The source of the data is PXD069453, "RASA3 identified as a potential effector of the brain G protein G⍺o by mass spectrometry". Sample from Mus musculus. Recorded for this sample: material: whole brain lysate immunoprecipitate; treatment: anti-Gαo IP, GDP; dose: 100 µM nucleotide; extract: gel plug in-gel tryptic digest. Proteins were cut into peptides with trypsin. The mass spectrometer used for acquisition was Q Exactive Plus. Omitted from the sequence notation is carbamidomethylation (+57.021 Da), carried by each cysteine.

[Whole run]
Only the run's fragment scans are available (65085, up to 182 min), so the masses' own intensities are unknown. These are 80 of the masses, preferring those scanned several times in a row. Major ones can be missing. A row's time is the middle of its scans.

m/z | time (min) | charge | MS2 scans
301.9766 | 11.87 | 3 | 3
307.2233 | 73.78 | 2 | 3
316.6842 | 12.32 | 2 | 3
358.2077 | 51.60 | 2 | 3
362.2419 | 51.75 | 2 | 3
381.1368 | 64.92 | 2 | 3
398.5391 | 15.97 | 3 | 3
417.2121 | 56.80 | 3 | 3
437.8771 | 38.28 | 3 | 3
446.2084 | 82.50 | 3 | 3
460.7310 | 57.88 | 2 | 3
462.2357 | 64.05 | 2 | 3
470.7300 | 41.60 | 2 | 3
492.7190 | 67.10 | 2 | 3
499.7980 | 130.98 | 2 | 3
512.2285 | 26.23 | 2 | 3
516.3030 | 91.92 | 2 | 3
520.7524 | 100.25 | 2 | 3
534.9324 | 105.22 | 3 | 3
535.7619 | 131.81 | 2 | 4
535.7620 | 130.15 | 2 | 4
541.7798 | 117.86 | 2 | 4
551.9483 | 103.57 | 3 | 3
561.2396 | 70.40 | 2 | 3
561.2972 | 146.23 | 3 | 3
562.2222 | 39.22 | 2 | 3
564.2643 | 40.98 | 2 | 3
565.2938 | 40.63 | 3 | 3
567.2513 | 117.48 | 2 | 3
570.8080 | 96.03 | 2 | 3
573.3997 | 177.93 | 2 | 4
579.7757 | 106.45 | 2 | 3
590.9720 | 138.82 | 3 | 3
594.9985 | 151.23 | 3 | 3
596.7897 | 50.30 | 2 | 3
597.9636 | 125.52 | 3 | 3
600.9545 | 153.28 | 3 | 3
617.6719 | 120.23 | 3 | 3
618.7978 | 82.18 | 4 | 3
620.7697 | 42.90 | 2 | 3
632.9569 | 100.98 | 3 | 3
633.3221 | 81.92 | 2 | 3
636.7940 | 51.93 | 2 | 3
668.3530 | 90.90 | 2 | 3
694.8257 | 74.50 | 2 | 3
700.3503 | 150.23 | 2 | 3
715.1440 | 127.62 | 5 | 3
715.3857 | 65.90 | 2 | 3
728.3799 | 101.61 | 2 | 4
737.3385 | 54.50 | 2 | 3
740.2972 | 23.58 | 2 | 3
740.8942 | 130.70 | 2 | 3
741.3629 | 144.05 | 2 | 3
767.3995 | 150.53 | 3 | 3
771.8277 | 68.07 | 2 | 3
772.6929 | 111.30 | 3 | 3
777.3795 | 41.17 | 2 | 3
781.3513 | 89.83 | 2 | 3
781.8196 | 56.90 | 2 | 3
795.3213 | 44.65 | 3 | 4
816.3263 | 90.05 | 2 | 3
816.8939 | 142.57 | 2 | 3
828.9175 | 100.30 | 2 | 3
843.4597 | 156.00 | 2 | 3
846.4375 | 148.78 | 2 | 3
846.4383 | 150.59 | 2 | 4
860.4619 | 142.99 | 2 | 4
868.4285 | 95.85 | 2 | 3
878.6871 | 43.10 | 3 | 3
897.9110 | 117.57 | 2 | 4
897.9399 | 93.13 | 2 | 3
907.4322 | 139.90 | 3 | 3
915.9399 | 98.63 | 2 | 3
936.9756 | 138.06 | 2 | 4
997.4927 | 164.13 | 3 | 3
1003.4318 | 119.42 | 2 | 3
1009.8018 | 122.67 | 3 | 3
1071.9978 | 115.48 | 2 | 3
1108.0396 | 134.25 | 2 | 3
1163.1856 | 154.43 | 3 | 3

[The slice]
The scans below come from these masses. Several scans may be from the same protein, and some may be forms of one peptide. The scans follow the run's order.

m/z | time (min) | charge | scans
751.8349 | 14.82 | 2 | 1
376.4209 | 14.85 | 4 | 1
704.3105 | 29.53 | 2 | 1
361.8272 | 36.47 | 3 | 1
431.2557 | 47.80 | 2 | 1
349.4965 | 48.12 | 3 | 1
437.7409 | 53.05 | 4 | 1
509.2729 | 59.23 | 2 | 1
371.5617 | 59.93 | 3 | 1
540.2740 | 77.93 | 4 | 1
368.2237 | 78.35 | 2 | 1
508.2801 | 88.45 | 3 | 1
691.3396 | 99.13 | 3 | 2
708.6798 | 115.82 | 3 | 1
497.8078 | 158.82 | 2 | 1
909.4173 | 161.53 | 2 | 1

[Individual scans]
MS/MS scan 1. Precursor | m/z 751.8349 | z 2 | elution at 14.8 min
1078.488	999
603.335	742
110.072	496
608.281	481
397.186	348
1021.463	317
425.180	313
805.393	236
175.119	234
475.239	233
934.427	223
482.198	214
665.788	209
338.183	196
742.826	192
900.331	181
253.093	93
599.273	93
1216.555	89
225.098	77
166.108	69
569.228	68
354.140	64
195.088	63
Potential peptides:
1. ATDHGSESDKHYR: 0.99
Protein: Dynamin-like GTPase OPA1, mitochondrial (Opa1, P58281)
Labelled peaks:
- 1078.488: y9
- 603.335: y4
- 110.072: imm. H
- 608.281: y10 2+
- 1021.463: y8
- 425.180: b4
- 805.393: y6
- 175.119: y1
- 475.239: y3
- 934.427: y7
- 482.198: b5
- 665.788: y11 2+
- 338.183: y2
- 742.826: p-H2O 2+
- 900.331: b9
- 253.093: internal DH
- 599.273: y10-H2O 2+
- 225.098: internal DH-CO
- 569.228: b6
- 354.140: internal TDH
- 195.088: internal HG

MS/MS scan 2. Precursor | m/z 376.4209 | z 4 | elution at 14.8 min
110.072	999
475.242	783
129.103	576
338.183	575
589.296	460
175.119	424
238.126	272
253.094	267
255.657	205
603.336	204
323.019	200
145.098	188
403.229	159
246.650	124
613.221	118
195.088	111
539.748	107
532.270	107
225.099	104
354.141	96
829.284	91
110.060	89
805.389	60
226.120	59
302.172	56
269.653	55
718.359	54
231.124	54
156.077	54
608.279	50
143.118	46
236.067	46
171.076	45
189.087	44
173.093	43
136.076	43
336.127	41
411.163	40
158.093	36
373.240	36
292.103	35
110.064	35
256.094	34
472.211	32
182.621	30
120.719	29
The same neutral mass as scan 1, in a different charge state and at about the same time. Recurring here: scan 1's y1, y2, y3, y4, y6 and y10 2+.
Potential peptides:
1. ATDHGSESDKHYR: 0.99
Protein: Dynamin-like GTPase OPA1, mitochondrial (Opa1, P58281)
Labelled peaks:
- 110.072: imm. H
- 475.242: y3
- 338.183: y2
- 175.119: y1
- 238.126: y3 2+
- 253.094: internal DH
- 603.336: y4
- 145.098: a2
- 195.088: internal HG
- 539.748: y9 2+
- 225.099: internal DH-CO
- 354.141: internal TDH
- 805.389: y6
- 302.172: y4 2+
- 718.359: y5
- 608.279: y10 2+
- 173.093: b2
- 136.076: imm. Y
- 336.127: internal TDH-H2O
- 411.163: internal TDHG
- 158.093: y1-NH3

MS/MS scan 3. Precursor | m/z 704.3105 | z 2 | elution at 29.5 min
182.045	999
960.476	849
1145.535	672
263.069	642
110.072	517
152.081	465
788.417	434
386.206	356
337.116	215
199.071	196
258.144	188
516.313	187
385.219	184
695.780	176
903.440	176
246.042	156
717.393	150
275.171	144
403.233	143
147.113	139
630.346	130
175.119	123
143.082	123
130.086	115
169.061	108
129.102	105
Potential peptides:
1. DM(+15.99)GQGDASNLQQK: 0.99
Protein: Large neutral amino acids transporter small subunit 1 (Slc7a5, Q9Z127)
Labelled peaks:
- 960.476: y9
- 1145.535: y11
- 263.069: b2
- 788.417: y7
- 386.206: y3-NH3
- 199.071: b2-CH4SO
- 258.144: y2-NH3
- 516.313: y4
- 385.219: y3-H2O
- 903.440: y8
- 717.393: y6
- 275.171: y2
- 403.233: y3
- 147.113: y1
- 630.346: y5
- 130.086: y1-NH3
- 129.102: y1-H2O

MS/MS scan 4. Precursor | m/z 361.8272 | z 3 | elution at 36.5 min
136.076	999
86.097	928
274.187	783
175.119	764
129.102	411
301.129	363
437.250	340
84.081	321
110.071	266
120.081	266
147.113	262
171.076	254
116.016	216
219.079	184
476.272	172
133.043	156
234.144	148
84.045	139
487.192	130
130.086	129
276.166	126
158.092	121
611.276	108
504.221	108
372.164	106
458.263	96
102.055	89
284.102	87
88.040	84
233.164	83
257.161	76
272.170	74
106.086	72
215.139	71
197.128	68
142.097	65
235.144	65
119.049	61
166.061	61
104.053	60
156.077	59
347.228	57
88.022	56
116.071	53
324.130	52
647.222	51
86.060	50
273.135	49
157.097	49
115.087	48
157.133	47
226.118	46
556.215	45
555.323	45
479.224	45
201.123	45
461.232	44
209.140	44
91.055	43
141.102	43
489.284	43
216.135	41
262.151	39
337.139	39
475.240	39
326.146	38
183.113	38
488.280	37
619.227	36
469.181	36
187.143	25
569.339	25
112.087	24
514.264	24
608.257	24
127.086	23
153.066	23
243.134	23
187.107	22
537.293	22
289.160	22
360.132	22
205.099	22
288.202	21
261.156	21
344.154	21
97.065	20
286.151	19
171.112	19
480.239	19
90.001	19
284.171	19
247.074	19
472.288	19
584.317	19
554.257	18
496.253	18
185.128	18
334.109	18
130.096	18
Potential peptides:
1. YHADCYVR: 0.99
Protein: 1-acyl-sn-glycerol-3-phosphate acyltransferase delta (Agpat4, Q8K4X7)
Labelled peaks:
- 136.076: imm. Y
- 274.187: y2
- 175.119: y1
- 301.129: b2
- 437.250: y3
- 110.071: imm. H
- 133.043: imm. C(cam)
- 487.192: b4
- 158.092: y1-NH3
- 372.164: b3
- 88.040: imm. D
- 257.161: y2-NH3
- 324.130: internal HAD
- 647.222: b5
- 273.135: a2
- 619.227: a5
- 469.181: b4-H2O
- 112.087: imm. R-NH3

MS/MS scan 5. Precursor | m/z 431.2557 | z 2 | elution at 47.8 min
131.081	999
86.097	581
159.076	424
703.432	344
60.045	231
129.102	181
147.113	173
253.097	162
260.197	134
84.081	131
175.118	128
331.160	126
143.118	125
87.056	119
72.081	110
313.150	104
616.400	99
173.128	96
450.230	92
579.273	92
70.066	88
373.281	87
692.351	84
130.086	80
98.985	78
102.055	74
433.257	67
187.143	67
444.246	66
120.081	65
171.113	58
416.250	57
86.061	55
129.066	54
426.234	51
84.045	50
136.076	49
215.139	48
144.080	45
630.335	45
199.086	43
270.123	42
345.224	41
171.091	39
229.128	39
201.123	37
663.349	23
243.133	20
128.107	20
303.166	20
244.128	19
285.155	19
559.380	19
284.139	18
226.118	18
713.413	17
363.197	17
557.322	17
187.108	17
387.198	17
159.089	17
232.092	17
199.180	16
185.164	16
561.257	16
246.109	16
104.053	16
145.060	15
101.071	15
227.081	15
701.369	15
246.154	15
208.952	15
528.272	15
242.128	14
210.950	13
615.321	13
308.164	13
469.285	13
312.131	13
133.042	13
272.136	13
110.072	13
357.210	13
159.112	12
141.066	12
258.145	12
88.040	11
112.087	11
Potential peptides:
1. SASGSVILK: 0.99
Protein: MAGUK p55 subfamily member 2 (Mpp2, Q9WV34)
Labelled peaks:
- 131.081: a2
- 86.097: imm. L/I
- 159.076: b2
- 703.432: y7
- 60.045: a1
- 129.102: y1-H2O
- 147.113: y1
- 260.197: y2
- 84.081: imm. K-NH3
- 331.160: internal SGSV
- 72.081: imm. V
- 616.400: y6
- 373.281: y3
- 130.086: y1-NH3
- 244.128: internal GSV
- 559.380: y5
- 226.118: internal GSV-H2O
- 187.108: internal SV
- 232.092: internal SGS
- 246.109: b3
- 145.060: internal SG
- 357.210: internal GSVI
- 159.112: internal SV-CO
- 141.066: b2-H2O

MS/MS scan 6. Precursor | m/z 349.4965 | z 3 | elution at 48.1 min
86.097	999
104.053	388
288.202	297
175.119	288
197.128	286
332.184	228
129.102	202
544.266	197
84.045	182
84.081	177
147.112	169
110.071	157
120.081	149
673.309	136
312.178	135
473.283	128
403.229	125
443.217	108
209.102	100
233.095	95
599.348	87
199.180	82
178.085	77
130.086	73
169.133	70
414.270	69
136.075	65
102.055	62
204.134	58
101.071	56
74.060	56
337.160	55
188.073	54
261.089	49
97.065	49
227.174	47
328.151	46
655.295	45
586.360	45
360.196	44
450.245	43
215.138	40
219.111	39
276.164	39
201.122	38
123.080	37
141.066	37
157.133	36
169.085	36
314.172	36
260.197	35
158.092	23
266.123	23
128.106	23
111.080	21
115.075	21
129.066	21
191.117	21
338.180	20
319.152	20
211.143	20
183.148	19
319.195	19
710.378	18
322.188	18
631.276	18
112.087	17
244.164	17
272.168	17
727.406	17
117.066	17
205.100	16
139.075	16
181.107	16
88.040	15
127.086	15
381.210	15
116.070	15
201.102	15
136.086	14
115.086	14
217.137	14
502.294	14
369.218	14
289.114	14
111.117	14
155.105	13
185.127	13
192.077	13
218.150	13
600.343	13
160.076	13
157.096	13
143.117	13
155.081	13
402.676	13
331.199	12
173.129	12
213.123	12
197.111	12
Potential peptides:
1. ELMETMHR: 0.99
Protein: Vacuolar protein sorting-associated protein 28 homolog (Vps28, Q9D1C8)
Labelled peaks:
- 86.097: imm. L/I
- 104.053: imm. M
- 175.119: y1
- 544.266: y4
- 84.045: imm. E-H2O
- 110.071: imm. H
- 673.309: y5
- 312.178: y2
- 443.217: y3
- 102.055: a1
- 74.060: imm. T
- 337.160: y5 2+
- 328.151: y5-H2O 2+
- 655.295: y5-H2O
- 215.138: a2
- 158.092: y1-NH3
- 112.087: imm. R-NH3
- 402.676: y6 2+

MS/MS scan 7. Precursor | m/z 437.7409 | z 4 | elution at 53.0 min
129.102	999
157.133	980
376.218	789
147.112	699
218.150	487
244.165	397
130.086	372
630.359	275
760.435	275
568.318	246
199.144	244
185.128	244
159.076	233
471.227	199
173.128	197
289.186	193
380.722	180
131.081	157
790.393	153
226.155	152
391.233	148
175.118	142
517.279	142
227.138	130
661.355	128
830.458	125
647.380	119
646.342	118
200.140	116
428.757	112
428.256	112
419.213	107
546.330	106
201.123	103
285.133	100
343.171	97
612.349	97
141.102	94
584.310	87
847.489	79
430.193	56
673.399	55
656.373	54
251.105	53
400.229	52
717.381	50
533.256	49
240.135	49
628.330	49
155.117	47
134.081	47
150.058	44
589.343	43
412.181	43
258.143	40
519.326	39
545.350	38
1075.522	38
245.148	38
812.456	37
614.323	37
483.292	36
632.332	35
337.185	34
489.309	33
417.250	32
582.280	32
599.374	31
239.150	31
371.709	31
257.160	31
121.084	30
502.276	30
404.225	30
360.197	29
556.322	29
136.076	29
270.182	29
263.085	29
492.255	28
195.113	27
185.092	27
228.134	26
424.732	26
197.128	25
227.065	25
Potential peptides: unknown

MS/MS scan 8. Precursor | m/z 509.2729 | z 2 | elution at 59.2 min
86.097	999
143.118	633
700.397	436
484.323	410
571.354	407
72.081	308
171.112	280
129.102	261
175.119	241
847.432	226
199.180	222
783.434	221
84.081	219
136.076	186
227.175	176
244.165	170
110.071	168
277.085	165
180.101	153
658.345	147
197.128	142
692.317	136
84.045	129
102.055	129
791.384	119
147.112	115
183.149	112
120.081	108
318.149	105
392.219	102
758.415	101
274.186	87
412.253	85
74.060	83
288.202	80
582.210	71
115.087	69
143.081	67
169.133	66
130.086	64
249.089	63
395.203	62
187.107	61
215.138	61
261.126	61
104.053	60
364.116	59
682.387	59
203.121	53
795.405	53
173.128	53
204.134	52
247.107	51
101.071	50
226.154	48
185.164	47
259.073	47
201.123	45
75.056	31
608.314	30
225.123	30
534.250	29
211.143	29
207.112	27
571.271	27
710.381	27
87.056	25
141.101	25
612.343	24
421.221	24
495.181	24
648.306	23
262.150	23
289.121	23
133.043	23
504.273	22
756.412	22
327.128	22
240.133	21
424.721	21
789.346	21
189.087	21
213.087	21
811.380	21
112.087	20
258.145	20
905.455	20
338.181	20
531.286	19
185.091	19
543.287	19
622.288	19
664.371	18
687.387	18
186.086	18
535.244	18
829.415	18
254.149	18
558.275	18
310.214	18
Potential peptides:
1. GIM(+15.99)ESPIVR: 0.99
Protein: MAGUK p55 subfamily member 2 (Mpp2, Q9WV34)
Labelled peaks:
- 86.097: imm. L/I
- 143.118: a2
- 700.397: y6
- 484.323: y4
- 571.354: y5
- 72.081: imm. V
- 171.112: b2
- 175.119: y1
- 847.432: y7
- 783.434: y7-CH4SO
- 277.085: internal M(+15.99)E
- 84.045: imm. E-H2O
- 102.055: imm. E
- 183.149: internal PI-CO
- 318.149: b3
- 274.186: y2
- 249.089: internal M(+15.99)E-CO
- 261.126: internal IM(+15.99)
- 104.053: imm. M
- 364.116: internal M(+15.99)ES
- 682.387: y6-H2O
- 259.073: internal M(+15.99)E-H2O
- 211.143: internal PI
- 112.087: imm. R-NH3
- 185.091: internal SP
- 829.415: y7-H2O
- 254.149: b3-CH4SO
- 310.214: internal PIV

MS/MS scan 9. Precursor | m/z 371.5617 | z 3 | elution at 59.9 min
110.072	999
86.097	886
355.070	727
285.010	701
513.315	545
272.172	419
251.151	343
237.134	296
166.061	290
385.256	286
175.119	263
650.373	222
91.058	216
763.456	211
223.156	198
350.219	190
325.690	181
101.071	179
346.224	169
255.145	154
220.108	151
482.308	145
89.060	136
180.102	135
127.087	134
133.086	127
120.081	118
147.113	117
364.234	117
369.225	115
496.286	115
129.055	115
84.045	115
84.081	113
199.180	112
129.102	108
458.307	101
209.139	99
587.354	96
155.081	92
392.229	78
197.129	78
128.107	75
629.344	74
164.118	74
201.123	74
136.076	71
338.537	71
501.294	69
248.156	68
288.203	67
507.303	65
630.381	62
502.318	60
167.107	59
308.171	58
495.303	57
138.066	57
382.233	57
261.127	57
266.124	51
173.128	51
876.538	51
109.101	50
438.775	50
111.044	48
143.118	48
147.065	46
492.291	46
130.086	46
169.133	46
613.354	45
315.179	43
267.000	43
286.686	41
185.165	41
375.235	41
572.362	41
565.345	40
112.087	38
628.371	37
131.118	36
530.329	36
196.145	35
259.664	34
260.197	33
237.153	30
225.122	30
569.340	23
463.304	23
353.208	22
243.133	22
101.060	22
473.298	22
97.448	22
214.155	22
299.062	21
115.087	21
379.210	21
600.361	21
Potential peptides:
1. VHLLHQLPR: 0.99
Protein: Protein tweety homolog 1 (Ttyh1, Q9D3A9)
Labelled peaks:
- 110.072: imm. H
- 86.097: imm. L/I
- 513.315: y4
- 272.172: y2
- 251.151: internal HL
- 237.134: b2
- 385.256: y3
- 175.119: y1
- 650.373: y5
- 763.456: y6
- 223.156: internal HL-CO
- 350.219: b3
- 325.690: y5 2+
- 101.071: imm. Q
- 255.145: y2-NH3
- 364.234: internal HLL
- 496.286: y4-NH3
- 84.045: imm. Q-NH3
- 209.139: a2
- 338.537: y8 3+
- 501.294: internal HLLH
- 507.303: y8 2+
- 495.303: y4-H2O
- 382.233: y6 2+
- 266.124: internal HQ
- 876.538: y7
- 438.775: y7 2+
- 492.291: internal LLHQ
- 112.087: imm. R-NH3
- 463.304: b4
- 379.210: internal LHQ
- 600.361: b5

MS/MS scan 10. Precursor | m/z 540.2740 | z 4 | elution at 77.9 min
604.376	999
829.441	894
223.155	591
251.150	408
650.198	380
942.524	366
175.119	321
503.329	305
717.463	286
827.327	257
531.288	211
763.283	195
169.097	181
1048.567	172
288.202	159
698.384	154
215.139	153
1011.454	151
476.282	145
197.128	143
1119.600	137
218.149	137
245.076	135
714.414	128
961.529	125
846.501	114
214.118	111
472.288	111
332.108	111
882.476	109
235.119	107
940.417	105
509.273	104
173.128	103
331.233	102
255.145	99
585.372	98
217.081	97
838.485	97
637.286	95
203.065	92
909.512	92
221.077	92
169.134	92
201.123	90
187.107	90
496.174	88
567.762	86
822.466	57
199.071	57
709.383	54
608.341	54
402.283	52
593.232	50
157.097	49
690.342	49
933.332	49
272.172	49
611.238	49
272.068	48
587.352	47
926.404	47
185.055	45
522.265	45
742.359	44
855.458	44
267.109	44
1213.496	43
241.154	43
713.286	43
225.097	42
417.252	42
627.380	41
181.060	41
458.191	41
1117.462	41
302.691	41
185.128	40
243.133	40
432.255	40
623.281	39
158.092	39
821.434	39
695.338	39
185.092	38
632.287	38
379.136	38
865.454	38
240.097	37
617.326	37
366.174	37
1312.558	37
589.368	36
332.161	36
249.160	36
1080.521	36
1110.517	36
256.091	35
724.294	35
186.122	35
Potential peptides:
1. VNDEHPAYLASDEITTVRK: 0.99
Protein: Dynamin-like GTPase OPA1, mitochondrial (Opa1, P58281)
Labelled peaks:
- 604.376: y5
- 503.329: y4
- 717.463: y6
- 1048.567: y9
- 698.384: y12 2+
- 1119.600: y10
- 961.529: y8
- 846.501: y7
- 214.118: b2
- 332.108: internal SDE
- 496.174: internal NDEH
- 608.341: y11-NH3 2+
- 402.283: y3
- 587.352: y5-NH3
- 926.404: b8
- 458.191: b4
- 302.691: y5 2+
- 1312.558: b12
- 332.161: internal PAY
- 1110.517: b10
- 186.122: a2

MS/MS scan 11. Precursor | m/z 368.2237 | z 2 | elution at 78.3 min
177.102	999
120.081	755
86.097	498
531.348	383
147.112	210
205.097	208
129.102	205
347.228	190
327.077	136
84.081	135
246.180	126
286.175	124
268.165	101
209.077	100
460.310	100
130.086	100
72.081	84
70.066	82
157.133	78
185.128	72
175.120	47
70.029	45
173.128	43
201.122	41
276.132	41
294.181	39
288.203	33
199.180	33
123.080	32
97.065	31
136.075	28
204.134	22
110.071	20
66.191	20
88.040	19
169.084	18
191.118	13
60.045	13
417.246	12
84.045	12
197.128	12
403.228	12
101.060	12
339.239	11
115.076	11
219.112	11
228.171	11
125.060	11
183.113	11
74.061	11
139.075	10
Potential peptides:
1. GFAITVK: 0.99
Protein: 1-acyl-sn-glycerol-3-phosphate acyltransferase delta (Agpat4, Q8K4X7)
Labelled peaks:
- 177.102: a2
- 120.081: imm. F
- 86.097: imm. L/I
- 531.348: y5
- 147.112: y1
- 205.097: b2
- 129.102: y1-H2O
- 347.228: y3
- 84.081: imm. K-NH3
- 246.180: y2
- 286.175: internal AIT
- 268.165: internal AIT-H2O
- 460.310: y4
- 130.086: y1-NH3
- 72.081: imm. V
- 157.133: internal AI-CO
- 185.128: internal AI
- 173.128: internal TV-CO
- 201.122: internal TV
- 276.132: b3
- 191.118: internal FA-CO
- 219.112: internal FA
- 228.171: y2-H2O
- 183.113: internal TV-H2O
- 74.061: imm. T

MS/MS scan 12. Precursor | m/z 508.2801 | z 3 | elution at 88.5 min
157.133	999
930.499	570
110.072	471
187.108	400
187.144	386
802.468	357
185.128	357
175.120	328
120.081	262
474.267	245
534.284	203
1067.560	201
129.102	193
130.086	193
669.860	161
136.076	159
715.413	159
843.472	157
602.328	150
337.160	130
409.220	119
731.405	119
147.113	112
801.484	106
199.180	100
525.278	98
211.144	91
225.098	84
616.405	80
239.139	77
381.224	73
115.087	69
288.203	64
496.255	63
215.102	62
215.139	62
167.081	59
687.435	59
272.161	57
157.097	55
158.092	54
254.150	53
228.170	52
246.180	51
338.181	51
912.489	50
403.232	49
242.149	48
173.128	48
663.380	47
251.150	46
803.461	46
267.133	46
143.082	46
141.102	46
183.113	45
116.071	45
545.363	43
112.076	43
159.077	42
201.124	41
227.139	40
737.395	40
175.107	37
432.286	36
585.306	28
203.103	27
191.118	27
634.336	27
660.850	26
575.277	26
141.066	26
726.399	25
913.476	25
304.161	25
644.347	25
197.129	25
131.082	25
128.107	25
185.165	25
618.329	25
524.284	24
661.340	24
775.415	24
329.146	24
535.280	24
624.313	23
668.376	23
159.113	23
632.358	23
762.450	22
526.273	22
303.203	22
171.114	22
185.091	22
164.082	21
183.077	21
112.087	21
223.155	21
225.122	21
Potential peptides:
1. ALASIHSQLQGLER: 0.90
Protein: Protein tweety homolog 1 (Ttyh1, Q9D3A9)
Labelled peaks:
- 157.133: a2
- 930.499: y8
- 110.072: imm. H
- 185.128: b2
- 175.120: y1
- 474.267: y4
- 534.284: y9 2+
- 1067.560: y9
- 669.860: y12 2+
- 715.413: y6
- 843.472: y7
- 602.328: y5
- 409.220: internal ASIH
- 525.278: y9-H2O 2+
- 225.098: internal HS
- 272.161: internal LAS
- 158.092: y1-NH3
- 254.150: internal LAS-H2O
- 228.170: a3
- 338.181: internal SIH
- 912.489: y8-H2O
- 242.149: internal QL
- 173.128: internal SI-CO
- 251.150: internal IH
- 183.113: internal SI-H2O
- 159.077: internal AS
- 201.124: internal SI
- 585.306: y5-NH3
- 634.336: y11 2+
- 660.850: y12-H2O 2+
- 141.066: internal AS-H2O
- 726.399: y13 2+
- 913.476: y8-NH3
- 304.161: y2
- 131.082: internal AS-CO
- 661.340: y12-NH3 2+
- 171.114: internal GL
- 112.087: imm. R-NH3
- 223.155: internal IH-CO

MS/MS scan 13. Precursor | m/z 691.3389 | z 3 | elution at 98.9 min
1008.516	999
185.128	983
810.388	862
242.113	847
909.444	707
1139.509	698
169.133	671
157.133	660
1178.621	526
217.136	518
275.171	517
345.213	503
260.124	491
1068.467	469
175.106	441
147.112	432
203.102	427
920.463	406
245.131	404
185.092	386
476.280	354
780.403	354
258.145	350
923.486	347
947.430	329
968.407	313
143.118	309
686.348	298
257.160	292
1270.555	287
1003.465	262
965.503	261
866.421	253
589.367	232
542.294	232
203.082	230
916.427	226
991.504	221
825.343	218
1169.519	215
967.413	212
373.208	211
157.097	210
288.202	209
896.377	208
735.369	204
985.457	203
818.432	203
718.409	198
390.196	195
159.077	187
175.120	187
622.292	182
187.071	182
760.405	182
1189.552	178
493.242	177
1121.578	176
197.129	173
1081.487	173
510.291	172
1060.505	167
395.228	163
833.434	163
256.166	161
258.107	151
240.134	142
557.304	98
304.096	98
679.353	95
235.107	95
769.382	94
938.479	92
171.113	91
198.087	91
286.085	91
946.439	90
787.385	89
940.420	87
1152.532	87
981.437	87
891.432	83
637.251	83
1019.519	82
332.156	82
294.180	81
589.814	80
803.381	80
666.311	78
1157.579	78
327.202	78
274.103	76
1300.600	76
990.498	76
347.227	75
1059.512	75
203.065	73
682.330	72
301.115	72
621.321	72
Potential peptides:
1. (+42.01)-VNDEHPAYLASDEITTVR: 0.40
Protein: Dynamin-like GTPase OPA1, mitochondrial (Opa1, P58281), if the peptide is right
Labelled peaks:
- 920.463: y8
- 476.280: y4
- 968.407: b8
- 257.160: y2-NH3
- 589.367: y5
- 991.504: y9
- 718.409: y6
- 175.120: y1
- 1081.487: b9
- 833.434: y7
- 940.420: b17-H2O 2+
- 1152.532: b10
- 637.251: b5

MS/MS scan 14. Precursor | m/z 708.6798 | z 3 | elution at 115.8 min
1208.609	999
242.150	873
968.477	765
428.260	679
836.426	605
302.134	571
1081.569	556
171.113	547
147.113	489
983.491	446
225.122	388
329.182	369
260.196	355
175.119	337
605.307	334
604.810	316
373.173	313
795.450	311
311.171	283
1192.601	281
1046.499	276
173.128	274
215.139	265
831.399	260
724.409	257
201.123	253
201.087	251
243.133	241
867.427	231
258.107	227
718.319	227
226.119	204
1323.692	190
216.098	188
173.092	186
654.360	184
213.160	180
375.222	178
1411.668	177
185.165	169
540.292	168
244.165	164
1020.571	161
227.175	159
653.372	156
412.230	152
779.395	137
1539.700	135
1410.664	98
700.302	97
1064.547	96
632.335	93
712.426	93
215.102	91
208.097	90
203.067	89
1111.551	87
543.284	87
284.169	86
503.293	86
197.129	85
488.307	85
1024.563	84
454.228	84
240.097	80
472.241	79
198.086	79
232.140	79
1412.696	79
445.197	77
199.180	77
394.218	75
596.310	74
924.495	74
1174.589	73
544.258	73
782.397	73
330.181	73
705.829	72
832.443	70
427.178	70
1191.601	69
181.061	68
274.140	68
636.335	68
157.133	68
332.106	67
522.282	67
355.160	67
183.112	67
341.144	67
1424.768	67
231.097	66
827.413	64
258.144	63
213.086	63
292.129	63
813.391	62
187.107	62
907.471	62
Potential peptides:
1. AVSDVLESDPQFGFEEAKR: 0.99
Protein: 4'-phosphopantetheine phosphatase (Pank4, Q80YV4)
Labelled peaks:
- 1208.609: y10
- 836.426: y7
- 302.134: internal VSD
- 171.113: b2
- 983.491: y8
- 175.119: y1
- 605.307: y10 2+ iso1
- 604.810: y10 2+
- 373.173: b4
- 867.427: y15-H2O 2+
- 779.395: y6
- 1539.700: y13
- 1410.664: y12
- 632.335: y5
- 1111.551: y9
- 503.293: y4
- 454.228: b5-H2O
- 472.241: b5
- 705.829: y12 2+
- 332.106: internal ESD
- 355.160: b4-H2O
- 341.144: internal DPQ
- 258.144: b3
Likely also present: LQSIQETLQGTQAALQQHK (3+), giving y1 147.113, b2 242.150, y2 284.169, b3 329.182, y3 412.230, y4 540.292, y5 653.372, y6 724.409, y7 795.450, y10 1081.569

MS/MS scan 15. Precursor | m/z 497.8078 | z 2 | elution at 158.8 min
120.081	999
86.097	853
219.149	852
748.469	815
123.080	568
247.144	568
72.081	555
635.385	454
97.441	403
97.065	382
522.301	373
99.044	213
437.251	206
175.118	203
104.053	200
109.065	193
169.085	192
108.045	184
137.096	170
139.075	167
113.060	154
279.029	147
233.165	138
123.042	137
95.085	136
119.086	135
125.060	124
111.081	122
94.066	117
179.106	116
Potential peptides:
1. VFLLSFIR: 0.99
Protein: Plexin-A4 (Plxna4, Q80UG2)
Labelled peaks:
- 120.081: imm. F
- 86.097: imm. L/I
- 219.149: a2
- 748.469: y6
- 247.144: b2
- 72.081: imm. V
- 635.385: y5
- 522.301: y4
- 175.118: y1

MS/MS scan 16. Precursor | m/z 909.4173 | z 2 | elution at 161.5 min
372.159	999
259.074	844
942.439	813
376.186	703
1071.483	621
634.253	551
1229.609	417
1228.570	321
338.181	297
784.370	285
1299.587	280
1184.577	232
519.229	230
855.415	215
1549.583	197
Potential peptides:
1. (-17.03)-QM(+15.99)LFDLESAYNAFNR: 0.90
Protein: Vacuolar protein sorting-associated protein 28 homolog (Vps28, Q9D1C8)
Labelled peaks:
- 372.159: b3
- 259.074: b2
- 942.439: y8
- 376.186: internal LFD
- 1071.483: y9
- 634.253: b5
- 784.370: y6
- 1299.587: y11
- 1184.577: y10
- 519.229: b4
- 855.415: y7

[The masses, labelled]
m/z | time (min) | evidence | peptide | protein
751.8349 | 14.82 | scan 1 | ATDHGSESDKHYR | Opa1
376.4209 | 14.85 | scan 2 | ATDHGSESDKHYR | Opa1
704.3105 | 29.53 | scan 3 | DM(+15.99)GQGDASNLQQK | Slc7a5
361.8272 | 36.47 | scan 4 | YHADCYVR | Agpat4
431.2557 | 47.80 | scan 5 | SASGSVILK | Mpp2
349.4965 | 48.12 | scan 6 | ELMETMHR | Vps28
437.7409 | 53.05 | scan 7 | unassigned | -
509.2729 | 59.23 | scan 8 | GIM(+15.99)ESPIVR | Mpp2
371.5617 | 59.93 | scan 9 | VHLLHQLPR | Ttyh1
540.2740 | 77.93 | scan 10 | VNDEHPAYLASDEITTVRK | Opa1
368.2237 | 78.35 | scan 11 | GFAITVK | Agpat4
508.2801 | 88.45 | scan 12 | ALASIHSQLQGLER | Ttyh1
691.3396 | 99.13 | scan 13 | (+42.01)-VNDEHPAYLASDEITTVR (only a guess) | Opa1, if the peptide is right
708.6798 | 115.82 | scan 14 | AVSDVLESDPQFGFEEAKR | Pank4
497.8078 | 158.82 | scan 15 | VFLLSFIR | Plxna4
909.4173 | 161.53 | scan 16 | (-17.03)-QM(+15.99)LFDLESAYNAFNR | Vps28

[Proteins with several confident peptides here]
- Scans 1, 2 and 10: 2 peptides of Dynamin-like GTPase OPA1, mitochondrial (Opa1, P58281). These scans cover residues 195-207 and 801-819 of its 960 residues. Scan 13 may belong here too.
- Scans 4 and 11: 2 peptides of 1-acyl-sn-glycerol-3-phosphate acyltransferase delta (Agpat4, Q8K4X7). These scans cover residues 210-216 and 249-256 of its 378 residues.
- Scans 5 and 8: 2 peptides of MAGUK p55 subfamily member 2 (Mpp2, Q9WV34). These scans cover residues 38-46 and 206-214 of its 552 residues.
- Scans 6 and 16: 2 peptides of Vacuolar protein sorting-associated protein 28 homolog (Vps28, Q9D1C8). These scans cover residues 159-166 and 203-217 of its 221 residues.
- Scans 9 and 12: 2 peptides of Protein tweety homolog 1 (Ttyh1, Q9D3A9). These scans cover residues 13-21 and 321-334 of its 450 residues.